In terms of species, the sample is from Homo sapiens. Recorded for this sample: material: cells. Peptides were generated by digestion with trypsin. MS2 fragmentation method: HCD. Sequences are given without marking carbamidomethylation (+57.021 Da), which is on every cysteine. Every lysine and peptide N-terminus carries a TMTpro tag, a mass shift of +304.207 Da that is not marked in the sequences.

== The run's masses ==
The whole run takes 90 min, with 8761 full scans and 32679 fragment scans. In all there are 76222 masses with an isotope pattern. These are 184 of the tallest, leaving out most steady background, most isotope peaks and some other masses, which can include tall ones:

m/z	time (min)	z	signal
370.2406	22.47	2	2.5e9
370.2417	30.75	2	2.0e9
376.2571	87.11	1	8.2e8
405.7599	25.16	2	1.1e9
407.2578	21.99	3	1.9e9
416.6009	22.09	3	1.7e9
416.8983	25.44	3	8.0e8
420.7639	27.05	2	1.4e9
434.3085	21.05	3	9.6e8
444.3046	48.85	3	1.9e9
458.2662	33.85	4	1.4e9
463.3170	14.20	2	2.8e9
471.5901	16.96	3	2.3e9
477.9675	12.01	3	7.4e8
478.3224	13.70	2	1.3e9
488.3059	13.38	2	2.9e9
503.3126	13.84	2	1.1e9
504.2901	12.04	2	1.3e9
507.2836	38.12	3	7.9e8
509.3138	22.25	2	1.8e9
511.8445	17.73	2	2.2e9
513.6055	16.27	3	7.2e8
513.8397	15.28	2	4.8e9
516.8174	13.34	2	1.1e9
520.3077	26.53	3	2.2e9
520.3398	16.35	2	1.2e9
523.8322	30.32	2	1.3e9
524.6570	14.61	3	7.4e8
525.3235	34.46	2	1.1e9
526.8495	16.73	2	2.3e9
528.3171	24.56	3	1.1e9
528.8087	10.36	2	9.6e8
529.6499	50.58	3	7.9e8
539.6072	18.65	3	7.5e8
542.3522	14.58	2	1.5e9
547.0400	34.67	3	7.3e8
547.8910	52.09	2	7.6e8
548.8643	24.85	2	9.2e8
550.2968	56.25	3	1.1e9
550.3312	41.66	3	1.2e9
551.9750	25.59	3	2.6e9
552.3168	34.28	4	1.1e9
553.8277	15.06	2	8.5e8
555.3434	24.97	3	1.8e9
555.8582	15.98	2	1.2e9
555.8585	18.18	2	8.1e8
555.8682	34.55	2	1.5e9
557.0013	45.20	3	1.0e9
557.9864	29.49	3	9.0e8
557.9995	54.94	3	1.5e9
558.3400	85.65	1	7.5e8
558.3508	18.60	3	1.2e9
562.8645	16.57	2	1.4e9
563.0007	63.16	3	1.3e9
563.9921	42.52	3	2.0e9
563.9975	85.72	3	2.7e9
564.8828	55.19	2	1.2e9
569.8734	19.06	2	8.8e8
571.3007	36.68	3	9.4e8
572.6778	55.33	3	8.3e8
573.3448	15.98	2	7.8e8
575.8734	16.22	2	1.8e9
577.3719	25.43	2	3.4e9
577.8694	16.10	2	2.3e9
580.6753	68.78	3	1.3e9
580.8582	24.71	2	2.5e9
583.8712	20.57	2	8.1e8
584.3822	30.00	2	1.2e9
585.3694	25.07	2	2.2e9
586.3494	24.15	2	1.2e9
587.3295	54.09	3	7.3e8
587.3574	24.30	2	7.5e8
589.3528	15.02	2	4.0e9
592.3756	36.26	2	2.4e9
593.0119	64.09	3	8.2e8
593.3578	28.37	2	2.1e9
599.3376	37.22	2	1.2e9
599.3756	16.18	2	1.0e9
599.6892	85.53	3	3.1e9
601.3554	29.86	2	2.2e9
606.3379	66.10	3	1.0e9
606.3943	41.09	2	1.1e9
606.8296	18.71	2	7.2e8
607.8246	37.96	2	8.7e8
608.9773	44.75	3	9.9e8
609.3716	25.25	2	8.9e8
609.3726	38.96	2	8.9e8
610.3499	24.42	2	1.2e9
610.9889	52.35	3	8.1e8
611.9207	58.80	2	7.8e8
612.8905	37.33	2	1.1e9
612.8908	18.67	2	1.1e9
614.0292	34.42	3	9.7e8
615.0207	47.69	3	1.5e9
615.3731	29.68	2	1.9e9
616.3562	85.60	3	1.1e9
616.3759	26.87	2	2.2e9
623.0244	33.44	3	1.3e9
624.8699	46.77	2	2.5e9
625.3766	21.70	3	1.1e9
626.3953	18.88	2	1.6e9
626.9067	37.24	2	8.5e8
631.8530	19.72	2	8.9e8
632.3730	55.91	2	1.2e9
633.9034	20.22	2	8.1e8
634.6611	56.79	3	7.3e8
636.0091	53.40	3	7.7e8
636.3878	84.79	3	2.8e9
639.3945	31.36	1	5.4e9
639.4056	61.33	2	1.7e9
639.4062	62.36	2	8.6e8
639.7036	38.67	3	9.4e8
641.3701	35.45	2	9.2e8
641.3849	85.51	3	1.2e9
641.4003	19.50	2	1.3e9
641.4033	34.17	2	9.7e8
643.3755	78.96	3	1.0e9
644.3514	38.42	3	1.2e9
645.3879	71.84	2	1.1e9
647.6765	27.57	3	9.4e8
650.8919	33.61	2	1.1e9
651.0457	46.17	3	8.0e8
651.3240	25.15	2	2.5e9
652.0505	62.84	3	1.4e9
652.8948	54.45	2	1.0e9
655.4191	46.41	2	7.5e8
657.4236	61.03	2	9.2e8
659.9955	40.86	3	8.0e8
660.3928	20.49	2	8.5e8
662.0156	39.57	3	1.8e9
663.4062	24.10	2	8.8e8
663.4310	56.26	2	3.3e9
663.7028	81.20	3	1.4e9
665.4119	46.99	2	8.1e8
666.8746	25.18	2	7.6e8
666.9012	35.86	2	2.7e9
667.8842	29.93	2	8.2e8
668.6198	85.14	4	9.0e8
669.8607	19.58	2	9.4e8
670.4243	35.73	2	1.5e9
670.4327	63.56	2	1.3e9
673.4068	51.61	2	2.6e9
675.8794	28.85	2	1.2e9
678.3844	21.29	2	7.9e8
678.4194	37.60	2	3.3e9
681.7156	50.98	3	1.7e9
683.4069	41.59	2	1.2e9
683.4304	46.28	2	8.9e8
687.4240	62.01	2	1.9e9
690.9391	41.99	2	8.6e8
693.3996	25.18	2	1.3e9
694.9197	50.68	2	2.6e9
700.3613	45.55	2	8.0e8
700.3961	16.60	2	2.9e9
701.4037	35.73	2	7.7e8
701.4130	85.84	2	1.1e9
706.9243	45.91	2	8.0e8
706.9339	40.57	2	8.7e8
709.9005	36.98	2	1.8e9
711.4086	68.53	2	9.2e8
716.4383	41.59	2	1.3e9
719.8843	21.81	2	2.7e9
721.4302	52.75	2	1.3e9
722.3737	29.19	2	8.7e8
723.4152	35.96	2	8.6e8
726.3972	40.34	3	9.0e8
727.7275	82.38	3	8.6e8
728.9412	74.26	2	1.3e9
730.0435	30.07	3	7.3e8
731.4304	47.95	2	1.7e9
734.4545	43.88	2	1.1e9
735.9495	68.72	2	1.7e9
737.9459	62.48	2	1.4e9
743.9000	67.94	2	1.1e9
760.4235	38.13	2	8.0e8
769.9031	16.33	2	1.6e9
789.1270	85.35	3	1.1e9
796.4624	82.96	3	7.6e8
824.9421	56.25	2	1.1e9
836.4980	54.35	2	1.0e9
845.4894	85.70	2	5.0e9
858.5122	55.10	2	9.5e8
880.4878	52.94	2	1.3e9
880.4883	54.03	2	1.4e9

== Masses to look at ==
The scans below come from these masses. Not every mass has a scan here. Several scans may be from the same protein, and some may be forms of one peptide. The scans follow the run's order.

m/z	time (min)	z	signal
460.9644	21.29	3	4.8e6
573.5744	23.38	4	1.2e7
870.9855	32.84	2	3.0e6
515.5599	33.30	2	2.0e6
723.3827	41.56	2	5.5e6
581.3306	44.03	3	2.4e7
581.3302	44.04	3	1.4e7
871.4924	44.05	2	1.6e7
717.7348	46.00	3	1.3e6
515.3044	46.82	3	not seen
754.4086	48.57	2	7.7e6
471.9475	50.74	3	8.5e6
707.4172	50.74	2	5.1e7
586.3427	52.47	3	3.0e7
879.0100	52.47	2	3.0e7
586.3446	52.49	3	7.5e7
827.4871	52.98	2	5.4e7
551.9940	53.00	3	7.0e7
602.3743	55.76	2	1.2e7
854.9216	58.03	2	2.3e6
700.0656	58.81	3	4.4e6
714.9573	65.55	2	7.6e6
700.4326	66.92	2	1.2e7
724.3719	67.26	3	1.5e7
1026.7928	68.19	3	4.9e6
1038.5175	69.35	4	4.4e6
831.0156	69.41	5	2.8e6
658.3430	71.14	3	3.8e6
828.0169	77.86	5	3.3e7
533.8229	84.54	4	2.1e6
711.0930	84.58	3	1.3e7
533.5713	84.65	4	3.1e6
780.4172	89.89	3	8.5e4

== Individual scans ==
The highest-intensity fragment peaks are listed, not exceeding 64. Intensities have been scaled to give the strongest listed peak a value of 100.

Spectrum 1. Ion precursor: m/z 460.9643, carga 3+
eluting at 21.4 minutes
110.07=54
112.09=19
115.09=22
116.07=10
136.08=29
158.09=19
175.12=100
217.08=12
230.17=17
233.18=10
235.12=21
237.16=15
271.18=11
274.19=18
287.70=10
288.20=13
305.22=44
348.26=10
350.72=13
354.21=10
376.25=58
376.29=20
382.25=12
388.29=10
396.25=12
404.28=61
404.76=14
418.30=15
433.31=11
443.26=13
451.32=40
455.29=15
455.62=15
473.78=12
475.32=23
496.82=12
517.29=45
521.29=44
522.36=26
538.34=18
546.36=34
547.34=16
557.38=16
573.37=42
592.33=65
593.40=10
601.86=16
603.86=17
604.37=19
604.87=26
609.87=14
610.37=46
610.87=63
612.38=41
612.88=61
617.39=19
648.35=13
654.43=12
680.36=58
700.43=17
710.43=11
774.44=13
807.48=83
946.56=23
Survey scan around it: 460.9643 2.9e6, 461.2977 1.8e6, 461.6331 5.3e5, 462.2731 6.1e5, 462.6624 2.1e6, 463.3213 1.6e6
Matched peaks: 175.12: y1, 288.20: y2, 573.37: y5, 710.43: y6, 807.48: y7, 418.30: b1, 287.70: b2(2+), 404.76: b4(2+), 496.82: b6(2+), 547.34: b7(2+), 158.09: y1-NH3, 271.18: y2-NH3, 443.26: y4-NH3, 946.56: y8-NH3, 473.78: y8-NH3(2+), 557.38: b2-NH3, 654.43: b3-NH3, 396.25: b4-NH3(2+), 538.34: b7-H2O(2+), 455.29: p-NH3(3+), 110.07: imm. H, 112.09: imm. R-NH3, 305.22: whole tag, 455.62: p-NH3(3+) 13C
Possible sequences: {"IRPHIATLR": "secure"}
From: Pumilio homolog 1 (PUM1, Q14671)

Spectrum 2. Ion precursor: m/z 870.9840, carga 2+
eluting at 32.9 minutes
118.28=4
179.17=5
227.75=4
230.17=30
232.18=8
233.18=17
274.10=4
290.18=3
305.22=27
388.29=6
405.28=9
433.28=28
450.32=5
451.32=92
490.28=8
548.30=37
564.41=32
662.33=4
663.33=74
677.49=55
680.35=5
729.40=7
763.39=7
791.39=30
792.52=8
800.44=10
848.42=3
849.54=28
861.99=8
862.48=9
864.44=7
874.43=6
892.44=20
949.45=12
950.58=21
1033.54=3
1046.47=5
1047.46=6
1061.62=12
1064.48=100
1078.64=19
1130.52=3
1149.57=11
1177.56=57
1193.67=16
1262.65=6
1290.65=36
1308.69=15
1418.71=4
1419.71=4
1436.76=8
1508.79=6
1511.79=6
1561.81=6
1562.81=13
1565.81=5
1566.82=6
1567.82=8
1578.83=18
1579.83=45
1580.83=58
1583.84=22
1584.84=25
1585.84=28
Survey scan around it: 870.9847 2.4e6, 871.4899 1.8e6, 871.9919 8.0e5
Matched peaks: 451.32: y1, 564.41: y2, 677.49: y3, 792.52: y4, 849.54: y5, 950.58: y6, 1078.64: y7, 1193.67: y8, 1308.69: y9, 433.28: b1, 548.30: b2, 663.33: b3, 791.39: b4, 892.44: b5, 949.45: b6, 1064.48: b7, 1177.56: b8, 1290.65: b9, 1061.62: y7-NH3, 874.43: b5-H2O, 1046.47: b7-H2O, 1047.46: b7-NH3, 405.28: a1, 763.39: a4, 864.44: a5, 1149.57: a8, 1262.65: a9, 861.99: p-H2O(2+), 862.48: p-NH3(2+), 274.10: internal TGD, 305.22: whole tag
Possible sequences: {"QDDQTGDLIK": "secure"}
From: eIF-2-alpha kinase GCN2 (EIF2AK4, Q9P2K8)

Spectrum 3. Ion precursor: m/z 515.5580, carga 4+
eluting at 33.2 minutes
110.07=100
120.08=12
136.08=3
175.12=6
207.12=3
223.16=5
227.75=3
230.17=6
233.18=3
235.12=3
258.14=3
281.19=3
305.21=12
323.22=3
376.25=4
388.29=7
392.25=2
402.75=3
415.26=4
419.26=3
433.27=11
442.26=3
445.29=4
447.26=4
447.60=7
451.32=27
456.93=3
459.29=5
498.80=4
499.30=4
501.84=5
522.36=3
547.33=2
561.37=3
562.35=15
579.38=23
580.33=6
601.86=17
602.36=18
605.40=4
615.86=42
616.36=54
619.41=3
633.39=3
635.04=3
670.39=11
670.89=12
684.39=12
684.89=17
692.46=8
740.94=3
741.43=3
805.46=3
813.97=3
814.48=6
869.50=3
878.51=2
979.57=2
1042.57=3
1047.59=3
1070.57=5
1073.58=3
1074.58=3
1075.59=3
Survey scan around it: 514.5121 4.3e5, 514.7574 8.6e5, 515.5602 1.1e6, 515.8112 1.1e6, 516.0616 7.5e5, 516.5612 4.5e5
Matched peaks: no ion series assigned
Possible sequences: unknown

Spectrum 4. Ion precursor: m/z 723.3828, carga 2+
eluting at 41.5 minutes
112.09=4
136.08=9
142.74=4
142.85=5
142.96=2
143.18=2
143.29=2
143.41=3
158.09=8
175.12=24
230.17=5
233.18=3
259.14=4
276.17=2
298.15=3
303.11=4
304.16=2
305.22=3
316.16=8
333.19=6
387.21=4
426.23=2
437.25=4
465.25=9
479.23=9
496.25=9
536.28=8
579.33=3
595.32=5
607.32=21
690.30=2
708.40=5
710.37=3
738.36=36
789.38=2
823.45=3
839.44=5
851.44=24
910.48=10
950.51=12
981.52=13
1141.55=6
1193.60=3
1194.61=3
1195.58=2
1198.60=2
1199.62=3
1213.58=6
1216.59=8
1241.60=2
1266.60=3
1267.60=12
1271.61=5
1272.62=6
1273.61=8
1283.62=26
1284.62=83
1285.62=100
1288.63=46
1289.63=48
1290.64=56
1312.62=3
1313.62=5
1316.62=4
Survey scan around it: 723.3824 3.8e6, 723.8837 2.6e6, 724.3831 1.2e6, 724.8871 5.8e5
Matched peaks: 175.12: y1, 276.17: y2, 333.19: y3, 496.25: y4, 595.32: y5, 708.40: y6, 839.44: y7, 910.48: y8, 981.52: y9, 465.25: b1, 536.28: b2, 607.32: b3, 738.36: b4, 851.44: b5, 950.51: b6, 158.09: y1-NH3, 259.14: y2-NH3, 316.16: y3-NH3, 479.23: y4-NH3, 437.25: a1, 579.33: a3, 710.37: a4, 823.45: a5, 387.21: internal AAML, 112.09: imm. R-NH3, 136.08: imm. Y, 305.22: whole tag
Possible sequences: {"CAAMLVYGTR": "secure"}
From: Cleavage and polyadenylation specificity factor subunit 1 (CPSF1, Q10570)

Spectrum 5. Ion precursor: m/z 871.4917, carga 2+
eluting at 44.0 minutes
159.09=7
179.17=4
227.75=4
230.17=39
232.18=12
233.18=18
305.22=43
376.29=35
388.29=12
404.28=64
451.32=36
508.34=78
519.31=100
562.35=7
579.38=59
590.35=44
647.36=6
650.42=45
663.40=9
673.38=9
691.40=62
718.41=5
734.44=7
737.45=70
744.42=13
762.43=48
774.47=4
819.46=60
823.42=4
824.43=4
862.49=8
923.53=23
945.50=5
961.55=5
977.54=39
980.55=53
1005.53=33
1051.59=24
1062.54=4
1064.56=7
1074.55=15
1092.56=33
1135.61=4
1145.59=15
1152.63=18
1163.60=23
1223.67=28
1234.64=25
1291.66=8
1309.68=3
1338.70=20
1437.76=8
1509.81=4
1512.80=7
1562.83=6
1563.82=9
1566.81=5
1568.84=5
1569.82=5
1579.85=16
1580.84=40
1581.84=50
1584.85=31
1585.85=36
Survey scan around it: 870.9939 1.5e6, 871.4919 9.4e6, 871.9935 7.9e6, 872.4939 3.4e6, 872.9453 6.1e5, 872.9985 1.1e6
Matched peaks: 451.32: y1, 508.34: y2, 579.38: y3, 650.42: y4, 737.45: y5, 923.53: y6, 980.55: y7, 1051.59: y8, 1152.63: y9, 1223.67: y10, 1338.70: y11, 404.28: b1, 519.31: b2, 590.35: b3, 691.40: b4, 762.43: b5, 819.46: b6, 1005.53: b7, 1092.56: b8, 1163.60: b9, 1234.64: b10, 1291.66: b11, 1135.61: y9-NH3, 673.38: b4-H2O, 744.42: b5-H2O, 1074.55: b8-H2O, 1145.59: b9-H2O, 376.29: a1, 562.35: a3, 663.40: a4, 734.44: a5, 977.54: a7, 862.49: p-H2O(2+), 159.09: imm. W, 305.22: whole tag
Possible sequences: {"VDATAGWSAAGK": "secure"}
From: Cleavage and polyadenylation specificity factor subunit 1 (CPSF1, Q10570)

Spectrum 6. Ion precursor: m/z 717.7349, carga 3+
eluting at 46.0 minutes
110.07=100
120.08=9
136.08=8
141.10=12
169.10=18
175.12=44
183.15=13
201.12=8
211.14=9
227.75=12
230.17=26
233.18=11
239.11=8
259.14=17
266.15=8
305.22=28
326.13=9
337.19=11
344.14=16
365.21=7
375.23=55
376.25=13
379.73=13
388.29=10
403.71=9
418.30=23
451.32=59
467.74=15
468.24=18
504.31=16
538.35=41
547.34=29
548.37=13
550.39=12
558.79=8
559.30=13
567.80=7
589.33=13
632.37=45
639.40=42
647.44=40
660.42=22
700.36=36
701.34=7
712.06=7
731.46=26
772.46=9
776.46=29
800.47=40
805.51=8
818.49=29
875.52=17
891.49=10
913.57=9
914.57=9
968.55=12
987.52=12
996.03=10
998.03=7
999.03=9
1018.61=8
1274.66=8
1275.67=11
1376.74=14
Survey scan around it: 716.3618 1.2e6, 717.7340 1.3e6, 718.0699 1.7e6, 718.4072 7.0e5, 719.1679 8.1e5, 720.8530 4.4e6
Matched peaks: 451.32: y1, 538.35: y2, 639.40: y3, 776.46: y4, 891.49: y5, 418.30: b1, 547.34: b2, 660.42: b3, 731.46: b4, 818.49: b5, 1018.61: b7, 379.73: y4-H2O(2+), 913.57: b6-H2O, 712.06: p-NH3(3+), 110.07: imm. H, 305.22: whole tag, 914.57: b6-H2O 13C
Possible sequences: {"LEIASLSNQDHTSK": "secure"}
From: eIF-2-alpha kinase GCN2 (EIF2AK4, Q9P2K8)
Probably co-isolated: AQQPAPAPAPLGTPVK, charge 3, m/z 717.77; its peaks: 504.31: b2, 550.39: y2, 632.37: b3, 647.44: y3, 805.51: y5, 968.55: b7

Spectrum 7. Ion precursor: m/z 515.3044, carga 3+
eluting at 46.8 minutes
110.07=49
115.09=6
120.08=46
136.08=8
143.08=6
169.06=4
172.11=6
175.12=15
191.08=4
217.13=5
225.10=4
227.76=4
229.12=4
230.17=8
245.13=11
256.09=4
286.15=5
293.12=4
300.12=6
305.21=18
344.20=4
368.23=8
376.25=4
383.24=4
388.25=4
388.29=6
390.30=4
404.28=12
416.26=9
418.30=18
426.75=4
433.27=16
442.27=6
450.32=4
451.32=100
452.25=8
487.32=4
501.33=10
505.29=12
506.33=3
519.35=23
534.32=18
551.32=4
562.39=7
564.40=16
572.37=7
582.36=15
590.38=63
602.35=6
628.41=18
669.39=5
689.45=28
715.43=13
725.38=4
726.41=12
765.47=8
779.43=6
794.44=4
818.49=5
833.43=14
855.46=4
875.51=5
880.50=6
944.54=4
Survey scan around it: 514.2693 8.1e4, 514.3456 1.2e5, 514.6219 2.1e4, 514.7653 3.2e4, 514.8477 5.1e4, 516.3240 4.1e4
Matched peaks: 451.32: y1, 582.36: y2, 669.39: y3, 726.41: y4, 855.46: y5, 418.30: b1, 519.35: b2, 590.38: b3, 689.45: b4, 818.49: b5, 875.51: b6, 501.33: b2-H2O, 572.37: b3-H2O, 944.54: b7-H2O, 390.30: a1, 229.12: internal VE, 305.21: whole tag
Possible sequences: {"LTAVEGSMK": "secure"}
From: Enhancer of mRNA-decapping protein 4 (EDC4, Q6P2E9)

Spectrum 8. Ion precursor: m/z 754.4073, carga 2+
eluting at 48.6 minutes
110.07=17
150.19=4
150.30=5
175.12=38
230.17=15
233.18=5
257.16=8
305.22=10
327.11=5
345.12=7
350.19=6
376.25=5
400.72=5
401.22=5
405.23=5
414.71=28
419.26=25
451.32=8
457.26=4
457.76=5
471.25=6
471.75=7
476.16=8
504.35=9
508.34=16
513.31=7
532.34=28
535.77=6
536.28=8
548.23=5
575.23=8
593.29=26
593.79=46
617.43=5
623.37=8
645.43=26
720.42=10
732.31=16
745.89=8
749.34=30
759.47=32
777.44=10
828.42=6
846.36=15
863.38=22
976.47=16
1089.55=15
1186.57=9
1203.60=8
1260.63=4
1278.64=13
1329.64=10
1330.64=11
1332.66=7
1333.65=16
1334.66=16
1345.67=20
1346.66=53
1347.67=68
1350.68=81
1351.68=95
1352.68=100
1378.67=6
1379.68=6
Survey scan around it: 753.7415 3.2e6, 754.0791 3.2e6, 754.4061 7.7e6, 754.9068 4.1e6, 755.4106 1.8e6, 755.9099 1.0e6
Matched peaks: 175.12: y1, 405.23: y3, 749.34: y6, 863.38: y7, 976.47: y8, 1089.55: y9, 419.26: b1, 532.34: b2, 645.43: b3, 759.47: b4, 257.16: y2-NH3, 548.23: y4-NH3, 732.31: y6-NH3, 846.36: y7-NH3, 536.28: y9-H2O(2+), 504.35: a2, 617.43: a3, 745.89: p-NH3(2+), 327.11: internal PSC-H2O, 345.12: internal PSC, 476.16: internal PSCM, 575.23: internal PSCMV, 305.22: whole tag
Possible sequences: {"NLINPSCMVR": "secure"}
From: Ran-binding protein 6 (RANBP6, O60518)

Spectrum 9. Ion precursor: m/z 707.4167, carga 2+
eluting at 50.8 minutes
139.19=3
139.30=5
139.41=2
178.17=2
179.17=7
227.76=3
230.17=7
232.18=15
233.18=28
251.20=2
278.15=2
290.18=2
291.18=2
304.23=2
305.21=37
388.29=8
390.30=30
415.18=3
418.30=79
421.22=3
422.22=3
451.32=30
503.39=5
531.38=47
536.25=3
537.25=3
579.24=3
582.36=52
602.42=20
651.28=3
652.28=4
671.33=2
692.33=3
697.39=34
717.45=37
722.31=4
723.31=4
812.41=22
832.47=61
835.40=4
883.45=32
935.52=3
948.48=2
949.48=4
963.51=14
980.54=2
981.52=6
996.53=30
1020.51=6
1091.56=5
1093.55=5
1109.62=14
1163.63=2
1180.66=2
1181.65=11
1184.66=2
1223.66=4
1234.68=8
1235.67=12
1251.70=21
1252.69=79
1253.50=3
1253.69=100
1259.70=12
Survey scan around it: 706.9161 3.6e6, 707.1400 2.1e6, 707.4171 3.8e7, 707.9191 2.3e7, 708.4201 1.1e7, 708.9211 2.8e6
Matched peaks: 451.32: y1, 582.36: y2, 697.39: y3, 812.41: y4, 883.45: y5, 996.53: y6, 418.30: b1, 531.38: b2, 602.42: b3, 717.45: b4, 832.47: b5, 963.51: b6, 390.30: a1, 503.39: a2, 935.52: a6, 415.18: internal LADD, 305.21: whole tag
Possible sequences: {"LLADDMK": "secure"}
From: Long-chain-fatty-acid--CoA ligase 5 (ACSL5, Q9ULC5)

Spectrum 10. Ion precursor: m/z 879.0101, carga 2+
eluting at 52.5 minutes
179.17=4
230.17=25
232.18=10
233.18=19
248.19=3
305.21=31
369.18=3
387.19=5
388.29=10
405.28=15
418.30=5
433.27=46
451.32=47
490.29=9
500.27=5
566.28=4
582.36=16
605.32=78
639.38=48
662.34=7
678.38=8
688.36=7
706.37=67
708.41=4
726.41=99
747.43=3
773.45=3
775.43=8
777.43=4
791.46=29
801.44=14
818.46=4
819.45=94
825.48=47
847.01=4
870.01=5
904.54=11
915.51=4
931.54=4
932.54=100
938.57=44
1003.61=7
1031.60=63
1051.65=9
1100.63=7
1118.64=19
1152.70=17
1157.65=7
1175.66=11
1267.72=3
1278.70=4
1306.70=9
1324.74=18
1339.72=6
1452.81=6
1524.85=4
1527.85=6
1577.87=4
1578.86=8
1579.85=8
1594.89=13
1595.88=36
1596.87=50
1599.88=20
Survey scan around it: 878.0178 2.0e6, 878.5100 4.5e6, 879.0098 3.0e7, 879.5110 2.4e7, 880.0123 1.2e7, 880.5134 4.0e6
Matched peaks: 451.32: y1, 582.36: y2, 639.38: y3, 726.41: y4, 825.48: y5, 938.57: y6, 1051.65: y7, 1152.70: y8, 1267.72: y9, 1324.74: y10, 433.27: b1, 490.29: b2, 605.32: b3, 706.37: b4, 819.45: b5, 932.54: b6, 1031.60: b7, 1118.64: b8, 1175.66: b9, 1306.70: b10, 708.41: y4-H2O, 688.36: b4-H2O, 801.44: b5-H2O, 915.51: b6-NH3, 1100.63: b8-H2O, 1157.65: b9-H2O, 405.28: a1, 678.38: a4, 791.46: a5, 904.54: a6, 1003.61: a7, 1278.70: a10, 870.01: p-H2O(2+), 387.19: internal GDTI, 305.21: whole tag
Possible sequences: {"QGDTILVSGMK": "secure"}
From: Nuclear pore membrane glycoprotein 210 (NUP210, Q8TEM1)

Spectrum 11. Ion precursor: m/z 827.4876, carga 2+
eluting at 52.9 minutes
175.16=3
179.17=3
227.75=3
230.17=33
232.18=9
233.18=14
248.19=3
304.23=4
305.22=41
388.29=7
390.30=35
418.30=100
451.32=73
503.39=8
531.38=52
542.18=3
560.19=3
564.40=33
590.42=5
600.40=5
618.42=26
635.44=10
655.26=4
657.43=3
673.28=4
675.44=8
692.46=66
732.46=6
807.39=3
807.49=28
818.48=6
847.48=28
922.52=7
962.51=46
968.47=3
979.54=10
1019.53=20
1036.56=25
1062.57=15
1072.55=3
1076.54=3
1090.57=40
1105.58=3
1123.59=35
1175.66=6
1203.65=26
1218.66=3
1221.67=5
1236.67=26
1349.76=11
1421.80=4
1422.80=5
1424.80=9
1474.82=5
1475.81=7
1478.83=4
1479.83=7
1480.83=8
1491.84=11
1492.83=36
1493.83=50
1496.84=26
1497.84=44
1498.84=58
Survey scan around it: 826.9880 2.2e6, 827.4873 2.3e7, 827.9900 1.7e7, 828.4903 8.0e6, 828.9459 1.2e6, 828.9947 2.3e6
Matched peaks: 451.32: y1, 564.40: y2, 635.44: y3, 692.46: y4, 807.49: y5, 922.52: y6, 979.54: y7, 1036.56: y8, 1123.59: y9, 1236.67: y10, 418.30: b1, 531.38: b2, 618.42: b3, 675.44: b4, 732.46: b5, 847.48: b6, 962.51: b7, 1019.53: b8, 1090.57: b9, 1203.65: b10, 1105.58: y9-H2O, 1218.66: y10-H2O, 600.40: b3-H2O, 657.43: b4-H2O, 1072.55: b9-H2O, 390.30: a1, 503.39: a2, 590.42: a3, 1062.57: a9, 1175.66: a10, 818.48: p-H2O(2+), 305.22: whole tag
Possible sequences: {"LLSGGDDGALK": "secure"}
From: Glutamate-rich WD repeat-containing protein 1 (GRWD1, Q9BQ67)

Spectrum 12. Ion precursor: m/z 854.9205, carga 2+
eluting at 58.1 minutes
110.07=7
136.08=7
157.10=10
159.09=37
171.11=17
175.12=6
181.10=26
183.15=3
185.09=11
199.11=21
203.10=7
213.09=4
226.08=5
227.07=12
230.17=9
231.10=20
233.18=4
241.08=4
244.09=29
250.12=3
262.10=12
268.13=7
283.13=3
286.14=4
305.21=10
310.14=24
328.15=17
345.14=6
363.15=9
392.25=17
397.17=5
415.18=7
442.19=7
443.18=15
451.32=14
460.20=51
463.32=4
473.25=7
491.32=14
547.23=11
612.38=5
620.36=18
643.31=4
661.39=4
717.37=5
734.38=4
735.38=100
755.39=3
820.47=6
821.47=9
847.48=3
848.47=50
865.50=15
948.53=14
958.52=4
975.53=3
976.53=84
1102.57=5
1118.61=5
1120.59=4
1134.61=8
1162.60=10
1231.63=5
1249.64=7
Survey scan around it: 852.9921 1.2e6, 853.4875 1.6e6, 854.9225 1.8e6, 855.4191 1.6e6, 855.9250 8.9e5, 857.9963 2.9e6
Matched peaks: 262.10: y2, 363.15: y3, 460.20: y4, 547.23: y5, 392.25: b1, 491.32: b2, 620.36: b3, 735.38: b4, 848.47: b5, 976.53: b6, 1162.60: b7, 1249.64: b8, 244.09: y2-H2O, 345.14: y3-H2O, 442.19: y4-H2O, 443.18: y4-NH3, 717.37: b4-H2O, 958.52: b6-H2O, 1231.63: b8-H2O, 463.32: a2, 820.47: a5, 948.53: a6, 1134.61: a7, 157.10: internal SP-CO, 171.11: internal PT-CO, 181.10: internal PT-H2O, 185.09: internal SP, 199.11: internal PT, 203.10: internal TE-CO, 213.09: internal TE-H2O, 231.10: internal TE, 268.13: internal SPT-H2O, 286.14: internal SPT, 310.14: internal PTE-H2O, 328.15: internal PTE, 415.18: internal SPTE, 159.09: imm. W, 305.21: whole tag
Possible sequences: {"SVEDLQWSPTEN": "secure"}
From: Glutamate-rich WD repeat-containing protein 1 (GRWD1, Q9BQ67)

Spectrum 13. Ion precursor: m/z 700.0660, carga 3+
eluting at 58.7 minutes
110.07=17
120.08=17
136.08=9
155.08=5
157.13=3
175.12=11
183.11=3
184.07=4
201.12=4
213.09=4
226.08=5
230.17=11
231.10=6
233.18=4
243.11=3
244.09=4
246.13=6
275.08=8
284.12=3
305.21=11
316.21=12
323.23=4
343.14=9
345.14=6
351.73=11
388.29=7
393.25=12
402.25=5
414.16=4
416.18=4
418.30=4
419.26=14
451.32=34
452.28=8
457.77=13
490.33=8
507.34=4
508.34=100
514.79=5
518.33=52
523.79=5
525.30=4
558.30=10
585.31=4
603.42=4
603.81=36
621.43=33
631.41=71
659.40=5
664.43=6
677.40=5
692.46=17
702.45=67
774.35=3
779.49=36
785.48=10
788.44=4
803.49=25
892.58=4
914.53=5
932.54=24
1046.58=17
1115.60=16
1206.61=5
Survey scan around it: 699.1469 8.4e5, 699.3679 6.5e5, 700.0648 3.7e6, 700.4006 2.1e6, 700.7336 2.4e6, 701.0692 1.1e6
Matched peaks: 451.32: y1, 508.34: y2, 621.43: y3, 692.46: y4, 779.49: y5, 892.58: y6, 419.26: b1, 518.33: b2, 631.41: b3, 702.45: b4, 803.49: b5, 932.54: b6, 1046.58: b7, 1206.61: b8, 785.48: b5-H2O, 914.53: b6-H2O, 490.33: a2, 603.42: a3, 183.11: internal IS-H2O, 201.12: internal IS, 213.09: internal TE-H2O, 226.08: internal EN-H2O, 231.10: internal TE, 244.09: internal EN, 275.08: internal NC, 345.14: internal TEN, 416.18: internal ATEN, 305.21: whole tag
Possible sequences: {"NVIATENCISAIGK": "secure"}
From: Ran-binding protein 6 (RANBP6, O60518)

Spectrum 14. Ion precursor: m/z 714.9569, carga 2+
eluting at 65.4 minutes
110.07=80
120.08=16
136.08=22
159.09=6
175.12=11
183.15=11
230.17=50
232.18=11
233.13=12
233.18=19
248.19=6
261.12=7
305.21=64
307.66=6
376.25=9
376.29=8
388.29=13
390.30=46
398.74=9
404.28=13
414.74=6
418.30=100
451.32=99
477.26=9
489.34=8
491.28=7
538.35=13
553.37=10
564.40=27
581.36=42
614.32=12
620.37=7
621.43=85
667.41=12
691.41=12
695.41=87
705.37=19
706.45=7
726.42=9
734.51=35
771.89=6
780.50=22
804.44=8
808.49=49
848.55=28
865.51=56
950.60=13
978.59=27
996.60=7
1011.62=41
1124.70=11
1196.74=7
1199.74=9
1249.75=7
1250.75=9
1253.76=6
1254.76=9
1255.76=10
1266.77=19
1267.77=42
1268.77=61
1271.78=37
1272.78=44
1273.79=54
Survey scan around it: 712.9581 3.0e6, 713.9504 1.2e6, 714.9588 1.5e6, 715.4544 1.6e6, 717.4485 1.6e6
Matched peaks: 451.32: y1, 564.40: y2, 621.43: y3, 734.51: y4, 848.55: y5, 1011.62: y6, 418.30: b1, 581.36: b2, 695.41: b3, 808.49: b4, 865.51: b5, 978.59: b6, 390.30: a1, 553.37: a2, 667.41: a3, 780.50: a4, 950.60: a6, 706.45: p-NH3(2+), 136.08: imm. Y, 305.21: whole tag
Possible sequences: {"LYNLGLK": "secure"}
From: Trimethylguanosine synthase (TGS1, Q96RS0)

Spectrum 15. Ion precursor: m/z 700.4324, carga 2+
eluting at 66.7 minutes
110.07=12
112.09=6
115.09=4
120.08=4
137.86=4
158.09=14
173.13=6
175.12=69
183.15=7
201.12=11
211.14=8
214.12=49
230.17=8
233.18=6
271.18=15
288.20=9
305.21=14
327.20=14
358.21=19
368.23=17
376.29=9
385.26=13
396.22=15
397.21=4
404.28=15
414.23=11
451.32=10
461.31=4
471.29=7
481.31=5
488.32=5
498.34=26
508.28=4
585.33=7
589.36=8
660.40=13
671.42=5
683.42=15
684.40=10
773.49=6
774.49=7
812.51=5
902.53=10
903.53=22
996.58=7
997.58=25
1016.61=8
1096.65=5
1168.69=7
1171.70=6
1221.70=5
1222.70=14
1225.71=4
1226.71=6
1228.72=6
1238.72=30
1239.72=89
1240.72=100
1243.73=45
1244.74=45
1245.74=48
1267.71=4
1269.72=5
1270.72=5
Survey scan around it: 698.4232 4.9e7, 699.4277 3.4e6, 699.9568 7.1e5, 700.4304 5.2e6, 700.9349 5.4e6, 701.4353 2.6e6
Matched peaks: 175.12: y1, 288.20: y2, 385.26: y3, 498.34: y4, 996.58: y9, 404.28: b1, 461.31: b2, 589.36: b3, 660.40: b4, 773.49: b5, 902.53: b6, 158.09: y1-NH3, 271.18: y2-NH3, 368.23: y3-NH3, 481.31: y4-NH3, 376.29: a1, 112.09: imm. R-NH3, 305.21: whole tag
Possible sequences: {"VGQALELPLR": "secure"}
From: Nuclear pore membrane glycoprotein 210 (NUP210, Q8TEM1)

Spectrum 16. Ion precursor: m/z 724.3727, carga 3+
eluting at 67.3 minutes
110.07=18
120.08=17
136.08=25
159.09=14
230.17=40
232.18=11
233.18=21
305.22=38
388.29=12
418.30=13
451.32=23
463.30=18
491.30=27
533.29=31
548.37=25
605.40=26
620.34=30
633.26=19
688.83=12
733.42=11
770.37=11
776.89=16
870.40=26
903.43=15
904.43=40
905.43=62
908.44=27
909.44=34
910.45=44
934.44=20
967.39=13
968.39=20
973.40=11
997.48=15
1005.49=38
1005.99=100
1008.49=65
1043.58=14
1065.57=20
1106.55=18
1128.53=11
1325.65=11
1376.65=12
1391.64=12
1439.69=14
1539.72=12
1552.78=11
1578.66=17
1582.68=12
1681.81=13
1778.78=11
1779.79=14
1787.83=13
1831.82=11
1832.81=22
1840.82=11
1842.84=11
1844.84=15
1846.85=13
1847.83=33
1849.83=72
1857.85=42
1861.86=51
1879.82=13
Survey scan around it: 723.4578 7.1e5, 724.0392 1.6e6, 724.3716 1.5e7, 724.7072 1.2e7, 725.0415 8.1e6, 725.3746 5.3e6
Matched peaks: 451.32: y1, 548.37: y2, 605.40: y3, 1043.58: y7, 491.30: b1, 620.34: b2, 733.42: b3, 1128.53: b7, 463.30: a1, 120.08: imm. F, 136.08: imm. Y, 159.09: imm. W, 305.22: whole tag
Possible sequences: {"WELNSGDGAFYGPK with a sodium ion in place of a proton (+21.982 Da); the site is not settled": "favoured"}
From: Threonine--tRNA ligase 1, cytoplasmic (TARS1, P26639), if the peptide is right

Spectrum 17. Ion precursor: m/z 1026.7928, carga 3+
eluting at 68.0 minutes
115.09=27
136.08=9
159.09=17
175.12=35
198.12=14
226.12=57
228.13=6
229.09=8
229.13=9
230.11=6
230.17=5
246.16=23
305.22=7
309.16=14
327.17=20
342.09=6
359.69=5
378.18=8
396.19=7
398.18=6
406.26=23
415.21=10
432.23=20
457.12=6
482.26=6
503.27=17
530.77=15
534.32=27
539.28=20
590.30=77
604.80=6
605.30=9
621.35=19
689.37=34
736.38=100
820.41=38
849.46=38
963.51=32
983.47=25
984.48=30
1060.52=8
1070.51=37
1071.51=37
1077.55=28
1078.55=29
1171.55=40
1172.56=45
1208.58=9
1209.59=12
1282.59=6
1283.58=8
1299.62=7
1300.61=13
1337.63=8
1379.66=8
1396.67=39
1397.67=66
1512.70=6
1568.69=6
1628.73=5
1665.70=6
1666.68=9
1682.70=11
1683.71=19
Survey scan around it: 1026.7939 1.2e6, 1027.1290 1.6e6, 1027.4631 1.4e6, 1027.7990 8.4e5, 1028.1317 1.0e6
Matched peaks: 175.12: y1, 246.16: y2, 432.23: y3, 503.27: y4, 590.30: y5, 689.37: y6, 820.41: y7, 983.47: y8, 1070.51: y9, 1171.55: y10, 1299.62: y11, 1396.67: y12, 406.26: b1, 534.32: b2, 621.35: b3, 736.38: b4, 849.46: b5, 963.51: b6, 1077.55: b7, 1208.58: b8, 1337.63: b9, 1682.70: b12, 229.13: y2-NH3, 415.21: y3-NH3, 1282.59: y11-NH3, 1060.52: b7-NH3, 1665.70: b12-NH3, 198.12: internal PQ-CO, 226.12: internal PQ, 228.13: internal LN, 229.09: internal NN, 230.11: internal QT, 309.16: internal PQT-H2O, 327.17: internal PQT, 136.08: imm. Y, 159.09: imm. W, 305.22: whole tag, 984.48: y8 13C, 1071.51: y9 13C, 1078.55: b7 13C, 1172.56: y10 13C, 1209.59: b8 13C, 1397.67: y12 13C, 1683.71: b12 13C
Possible sequences: {"TQSDLNNMEDDDPQTSYMVSAWAR": "secure"}
From: Ran-binding protein 6 (RANBP6, O60518)

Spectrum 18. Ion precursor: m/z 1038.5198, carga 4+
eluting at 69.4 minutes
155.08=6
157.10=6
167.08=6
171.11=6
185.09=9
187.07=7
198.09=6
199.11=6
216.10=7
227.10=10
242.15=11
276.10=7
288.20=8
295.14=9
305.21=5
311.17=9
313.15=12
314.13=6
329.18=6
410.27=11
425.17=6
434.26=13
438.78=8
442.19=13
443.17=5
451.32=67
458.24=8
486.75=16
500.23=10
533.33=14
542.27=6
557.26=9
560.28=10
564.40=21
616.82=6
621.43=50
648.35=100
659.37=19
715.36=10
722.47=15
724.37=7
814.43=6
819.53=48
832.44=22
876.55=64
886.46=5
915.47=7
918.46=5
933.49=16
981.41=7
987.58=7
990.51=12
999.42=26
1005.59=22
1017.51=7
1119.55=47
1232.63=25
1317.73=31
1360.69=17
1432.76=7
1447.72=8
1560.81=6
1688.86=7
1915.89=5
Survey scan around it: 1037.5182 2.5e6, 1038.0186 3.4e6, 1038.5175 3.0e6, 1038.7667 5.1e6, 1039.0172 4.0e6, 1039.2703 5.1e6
Matched peaks: 451.32: y1, 564.40: y2, 621.43: y3, 722.47: y4, 819.53: y5, 410.27: y5(2+), 876.55: y6, 438.78: y6(2+), 1005.59: y7, 1317.73: y10, 659.37: y10(2+), 1432.76: y11, 434.26: b1, 533.33: b2, 648.35: b3, 832.44: b5, 933.49: b6, 990.51: b7, 1119.55: b8, 1232.63: b9, 1360.69: b10, 1447.72: b11, 1560.81: b12, 1688.86: b13, 987.58: y7-H2O, 814.43: b5-H2O, 915.47: b6-H2O, 155.08: internal GP, 157.10: internal PS-CO, 167.08: internal PS-H2O, 171.11: internal GL, 185.09: internal PS, 187.07: internal GE, 198.09: internal QS-H2O, 199.11: internal PT, 216.10: internal QS, 227.10: internal PE, 242.15: internal LQ, 276.10: internal QM(ox), 295.14: internal PSQ-H2O, 311.17: internal LQS-H2O, 313.15: internal PSQ, 314.13: internal PES, 329.18: internal LQS, 442.19: internal PSQE, 500.23: internal PSSLD, 305.21: whole tag
Possible sequences: {"EVDPSTGELQSLQM(ox)PESEGPSSLDPSQEGPTGLK": "secure"}
From: Sequestosome-1 (SQSTM1, Q13501)

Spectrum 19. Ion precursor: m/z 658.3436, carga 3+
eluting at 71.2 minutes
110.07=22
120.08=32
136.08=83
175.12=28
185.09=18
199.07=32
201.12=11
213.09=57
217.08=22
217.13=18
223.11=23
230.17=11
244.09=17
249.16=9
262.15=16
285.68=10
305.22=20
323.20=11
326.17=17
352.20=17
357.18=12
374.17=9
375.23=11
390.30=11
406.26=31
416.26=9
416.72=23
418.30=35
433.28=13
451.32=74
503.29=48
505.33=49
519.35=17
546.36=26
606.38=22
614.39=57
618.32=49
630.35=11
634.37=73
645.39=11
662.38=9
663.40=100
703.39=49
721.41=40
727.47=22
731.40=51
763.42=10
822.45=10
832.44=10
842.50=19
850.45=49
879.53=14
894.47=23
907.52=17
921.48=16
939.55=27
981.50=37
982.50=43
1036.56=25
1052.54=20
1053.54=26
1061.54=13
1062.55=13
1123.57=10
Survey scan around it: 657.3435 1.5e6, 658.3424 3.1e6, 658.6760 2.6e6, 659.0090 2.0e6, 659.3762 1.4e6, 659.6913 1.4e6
Matched peaks: 175.12: y1, 262.15: y2, 375.23: y3, 503.29: y4, 618.32: y5, 731.40: y6, 894.47: y7, 981.50: y8, 1052.54: y9, 1123.57: y10, 406.26: b1, 505.33: b2, 634.37: b3, 721.41: b4, 850.45: b5, 921.48: b6, 703.39: b4-H2O, 832.44: b5-H2O, 1061.54: b8-H2O, 606.38: a3, 822.45: a5, 199.07: internal ES-H2O, 201.12: internal IS, 217.08: internal ES, 244.09: internal DQ, 357.18: internal LDQ, 136.08: imm. Y, 305.22: whole tag, 982.50: y8 13C, 1062.55: b8-H2O 13C
Possible sequences: {"TVESEAASYLDQISR": "secure"}
From: Proteasome activator complex subunit 3 (PSME3, P61289)

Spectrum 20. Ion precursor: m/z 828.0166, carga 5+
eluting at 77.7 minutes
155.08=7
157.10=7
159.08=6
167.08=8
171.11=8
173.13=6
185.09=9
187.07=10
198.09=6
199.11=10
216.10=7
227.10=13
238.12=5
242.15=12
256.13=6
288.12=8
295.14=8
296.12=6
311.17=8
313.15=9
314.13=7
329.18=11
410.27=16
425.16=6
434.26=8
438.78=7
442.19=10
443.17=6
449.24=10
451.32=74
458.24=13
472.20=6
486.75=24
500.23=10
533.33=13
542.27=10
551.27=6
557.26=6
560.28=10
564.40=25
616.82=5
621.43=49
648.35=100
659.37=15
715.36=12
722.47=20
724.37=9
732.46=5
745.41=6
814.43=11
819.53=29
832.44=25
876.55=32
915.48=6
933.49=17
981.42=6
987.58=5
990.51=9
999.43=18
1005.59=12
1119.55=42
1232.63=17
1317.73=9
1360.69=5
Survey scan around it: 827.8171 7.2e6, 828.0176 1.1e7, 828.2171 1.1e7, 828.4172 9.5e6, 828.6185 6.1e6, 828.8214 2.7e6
Matched peaks: 451.32: y1, 564.40: y2, 621.43: y3, 722.47: y4, 819.53: y5, 410.27: y5(2+), 876.55: y6, 438.78: y6(2+), 1005.59: y7, 1317.73: y10, 659.37: y10(2+), 434.26: b1, 533.33: b2, 648.35: b3, 745.41: b4, 832.44: b5, 933.49: b6, 990.51: b7, 1119.55: b8, 1232.63: b9, 1360.69: b10, 987.58: y7-H2O, 814.43: b5-H2O, 915.48: b6-H2O, 155.08: internal GP, 157.10: internal PS-CO, 159.08: internal TG, 167.08: internal PS-H2O, 171.11: internal GL, 185.09: internal PS, 187.07: internal GE, 198.09: internal QS-H2O, 199.11: internal PT, 216.10: internal QS, 227.10: internal PE, 238.12: internal GPT-H2O, 242.15: internal LQ, 256.13: internal GPT, 288.12: internal TGE, 295.14: internal PSQ-H2O, 296.12: internal PES-H2O, 311.17: internal LQS-H2O, 313.15: internal PSQ, 314.13: internal PES, 329.18: internal LQS, 442.19: internal PSQE, 472.20: internal PSTGE, 500.23: internal PSSLD
Possible sequences: {"EVDPSTGELQSLQMPESEGPSSLDPSQEGPTGLK isolated at M+1": "probable"}
From: Sequestosome-1 (SQSTM1, Q13501)

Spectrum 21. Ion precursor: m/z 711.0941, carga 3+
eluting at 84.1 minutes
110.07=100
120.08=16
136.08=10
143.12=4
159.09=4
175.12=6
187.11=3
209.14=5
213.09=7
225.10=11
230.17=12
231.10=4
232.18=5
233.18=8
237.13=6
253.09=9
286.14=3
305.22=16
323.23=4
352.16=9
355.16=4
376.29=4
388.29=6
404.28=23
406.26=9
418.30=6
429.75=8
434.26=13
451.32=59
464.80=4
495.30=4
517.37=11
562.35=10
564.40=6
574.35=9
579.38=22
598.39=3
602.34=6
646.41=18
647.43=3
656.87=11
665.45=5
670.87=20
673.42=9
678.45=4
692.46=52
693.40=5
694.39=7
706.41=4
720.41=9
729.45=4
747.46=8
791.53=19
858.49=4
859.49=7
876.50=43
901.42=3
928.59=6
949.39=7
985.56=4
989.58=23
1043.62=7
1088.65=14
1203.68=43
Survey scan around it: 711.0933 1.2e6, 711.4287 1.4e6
Matched peaks: 451.32: y1, 579.38: y2, 692.46: y3, 791.53: y4, 928.59: y5, 464.80: y5(2+), 1043.62: y6, 404.28: b1, 517.37: b2, 646.41: b3, 747.46: b4, 876.50: b5, 989.58: b6, 1088.65: b7, 1203.68: b8, 670.87: b9(2+), 720.41: b10(2+), 562.35: y2-NH3, 729.45: b4-H2O, 858.49: b5-H2O, 376.29: a1, 209.14: internal HV-CO, 213.09: internal ET-H2O, 225.10: internal DH-CO, 231.10: internal ET, 237.13: internal HV, 253.09: internal DH, 352.16: internal VDH, 110.07: imm. H, 305.22: whole tag
Possible sequences: {"VLETELVDHVLQK": "secure"}
From: eIF-2-alpha kinase GCN2 (EIF2AK4, Q9P2K8)

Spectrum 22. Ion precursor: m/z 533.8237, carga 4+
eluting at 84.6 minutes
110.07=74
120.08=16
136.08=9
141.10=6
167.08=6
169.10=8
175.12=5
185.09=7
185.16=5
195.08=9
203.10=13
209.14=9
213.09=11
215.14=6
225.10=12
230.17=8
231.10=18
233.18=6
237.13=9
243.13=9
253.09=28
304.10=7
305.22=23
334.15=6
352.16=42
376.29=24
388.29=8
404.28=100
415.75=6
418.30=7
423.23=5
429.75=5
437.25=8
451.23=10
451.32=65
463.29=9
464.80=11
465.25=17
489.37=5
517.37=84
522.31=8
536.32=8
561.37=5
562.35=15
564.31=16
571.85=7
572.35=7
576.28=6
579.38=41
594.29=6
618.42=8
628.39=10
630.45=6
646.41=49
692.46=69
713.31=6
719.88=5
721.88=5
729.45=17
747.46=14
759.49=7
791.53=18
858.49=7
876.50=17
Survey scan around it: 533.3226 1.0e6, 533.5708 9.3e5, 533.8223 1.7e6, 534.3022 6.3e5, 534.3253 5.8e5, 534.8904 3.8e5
Matched peaks: 451.32: y1, 579.38: y2, 692.46: y3, 791.53: y4, 464.80: y5(2+), 522.31: y6(2+), 571.85: y7(2+), 628.39: y8(2+), 404.28: b1, 517.37: b2, 646.41: b3, 747.46: b4, 876.50: b5, 561.37: y2-H2O, 562.35: y2-NH3, 729.45: b4-H2O, 858.49: b5-H2O, 376.29: a1, 489.37: a2, 618.42: a3, 203.10: internal ET-CO, 209.14: internal HV-CO, 213.09: internal ET-H2O, 215.14: internal LE-CO, 225.10: internal DH-CO, 231.10: internal ET, 237.13: internal HV, 243.13: internal LE, 253.09: internal DH, 352.16: internal VDH, 451.23: internal VDHV, 465.25: internal LVDH, 110.07: imm. H, 305.22: whole tag, 572.35: y7(2+) 13C
Possible sequences: {"VLETELVDHVLQK isolated at M+1": "secure"}
From: eIF-2-alpha kinase GCN2 (EIF2AK4, Q9P2K8)

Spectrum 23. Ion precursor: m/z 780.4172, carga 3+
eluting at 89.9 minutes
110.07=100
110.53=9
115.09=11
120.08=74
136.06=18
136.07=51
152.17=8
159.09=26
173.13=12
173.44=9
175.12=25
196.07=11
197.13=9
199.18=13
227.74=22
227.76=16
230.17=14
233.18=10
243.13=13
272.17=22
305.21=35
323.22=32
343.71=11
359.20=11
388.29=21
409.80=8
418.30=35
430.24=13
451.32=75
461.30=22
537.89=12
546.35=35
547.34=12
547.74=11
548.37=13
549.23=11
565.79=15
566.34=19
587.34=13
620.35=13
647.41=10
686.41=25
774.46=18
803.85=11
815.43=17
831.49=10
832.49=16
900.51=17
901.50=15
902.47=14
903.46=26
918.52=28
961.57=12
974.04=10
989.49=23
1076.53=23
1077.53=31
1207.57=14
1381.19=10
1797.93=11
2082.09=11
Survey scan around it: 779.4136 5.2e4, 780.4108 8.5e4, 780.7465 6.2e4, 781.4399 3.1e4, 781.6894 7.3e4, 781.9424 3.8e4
Matched peaks: 175.12: y1, 272.17: y2, 359.20: y3, 430.24: y4, 815.43: y8, 902.47: y9, 989.49: y10, 1076.53: y11, 1207.57: y12, 418.30: b1, 546.35: b2, 774.46: b4, 918.52: b6, 900.51: b6-H2O, 305.21: whole tag, 1077.53: y11 13C
Possible sequences: {"LQLDGSLTMSSSGSLQASPR": "probable"}
From: Enhancer of mRNA-decapping protein 4 (EDC4, Q6P2E9)

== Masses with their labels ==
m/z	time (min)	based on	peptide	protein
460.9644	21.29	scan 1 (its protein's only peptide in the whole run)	IRPHIATLR	PUM1 (rests on one peptide)
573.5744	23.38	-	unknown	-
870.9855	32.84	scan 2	QDDQTGDLIK	EIF2AK4
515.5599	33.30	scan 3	unknown	-
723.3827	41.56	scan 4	CAAMLVYGTR	CPSF1
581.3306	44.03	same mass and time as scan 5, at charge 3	VDATAGWSAAGK	CPSF1
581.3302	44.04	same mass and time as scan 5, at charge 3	VDATAGWSAAGK	CPSF1
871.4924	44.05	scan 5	VDATAGWSAAGK	CPSF1
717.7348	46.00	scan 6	LEIASLSNQDHTSK	EIF2AK4
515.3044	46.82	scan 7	LTAVEGSMK	EDC4
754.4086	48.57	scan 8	NLINPSCMVR	RANBP6
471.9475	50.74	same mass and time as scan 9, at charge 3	LLADDMK	ACSL5
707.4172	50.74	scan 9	LLADDMK	ACSL5
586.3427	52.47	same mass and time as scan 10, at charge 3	QGDTILVSGMK	NUP210
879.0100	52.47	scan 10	QGDTILVSGMK	NUP210
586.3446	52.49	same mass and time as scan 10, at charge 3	QGDTILVSGMK	NUP210
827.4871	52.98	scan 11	LLSGGDDGALK	GRWD1
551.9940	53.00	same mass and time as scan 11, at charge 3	LLSGGDDGALK	GRWD1
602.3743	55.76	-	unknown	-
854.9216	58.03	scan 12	SVEDLQWSPTEN	GRWD1
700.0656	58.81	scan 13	NVIATENCISAIGK	RANBP6
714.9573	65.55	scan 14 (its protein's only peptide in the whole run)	LYNLGLK	TGS1 (rests on one peptide)
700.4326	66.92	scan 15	VGQALELPLR	NUP210
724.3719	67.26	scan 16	WELNSGDGAFYGPK plus a sodium ion in place of a proton (+21.982 Da), site not determined (uncertain)	TARS1, if the peptide is right
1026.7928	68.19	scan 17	TQSDLNNMEDDDPQTSYMVSAWAR	RANBP6
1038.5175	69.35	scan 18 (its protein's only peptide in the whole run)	EVDPSTGELQSLQM(ox)PESEGPSSLDPSQEGPTGLK	SQSTM1 (rests on one peptide)
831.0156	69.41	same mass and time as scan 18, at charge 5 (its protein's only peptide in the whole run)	EVDPSTGELQSLQM(ox)PESEGPSSLDPSQEGPTGLK	SQSTM1 (rests on one peptide)
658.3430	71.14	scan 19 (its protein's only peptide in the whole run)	TVESEAASYLDQISR	PSME3 (rests on one peptide)
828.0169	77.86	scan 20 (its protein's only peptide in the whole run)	EVDPSTGELQSLQMPESEGPSSLDPSQEGPTGLK isolated at M+1	SQSTM1 (rests on one peptide)
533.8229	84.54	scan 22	VLETELVDHVLQK isolated at M+1	EIF2AK4
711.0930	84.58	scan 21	VLETELVDHVLQK	EIF2AK4
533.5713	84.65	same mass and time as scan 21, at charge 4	VLETELVDHVLQK	EIF2AK4
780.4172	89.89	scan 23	LQLDGSLTMSSSGSLQASPR	EDC4

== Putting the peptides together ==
- Scans 2, 6, 21 and 22: 3 peptides of eIF-2-alpha kinase GCN2 (EIF2AK4, Q9P2K8). These scans cover residues 201-214, 882-891 and 1477-1489 of its 1649 residues.
- Scans 4 and 5: 2 peptides of Cleavage and polyadenylation specificity factor subunit 1 (CPSF1, Q10570). These scans cover residues 149-158 and 424-435 of its 1443 residues.
- Scans 7 and 23: 2 peptides of Enhancer of mRNA-decapping protein 4 (EDC4, Q6P2E9). These scans cover residues 659-678 and 1074-1082 of its 1401 residues.
- Scans 8, 13 and 17: 3 peptides of Ran-binding protein 6 (RANBP6, O60518). These scans cover residues 25-34, 595-618 and 973-986 of its 1105 residues.
- Scans 10 and 15: 2 peptides of Nuclear pore membrane glycoprotein 210 (NUP210, Q8TEM1). These scans cover residues 202-212 and 549-558 of its 1887 residues.
- Scans 11 and 12: 2 peptides of Glutamate-rich WD repeat-containing protein 1 (GRWD1, Q9BQ67). These scans cover residues 263-274 and 323-333 of its 446 residues.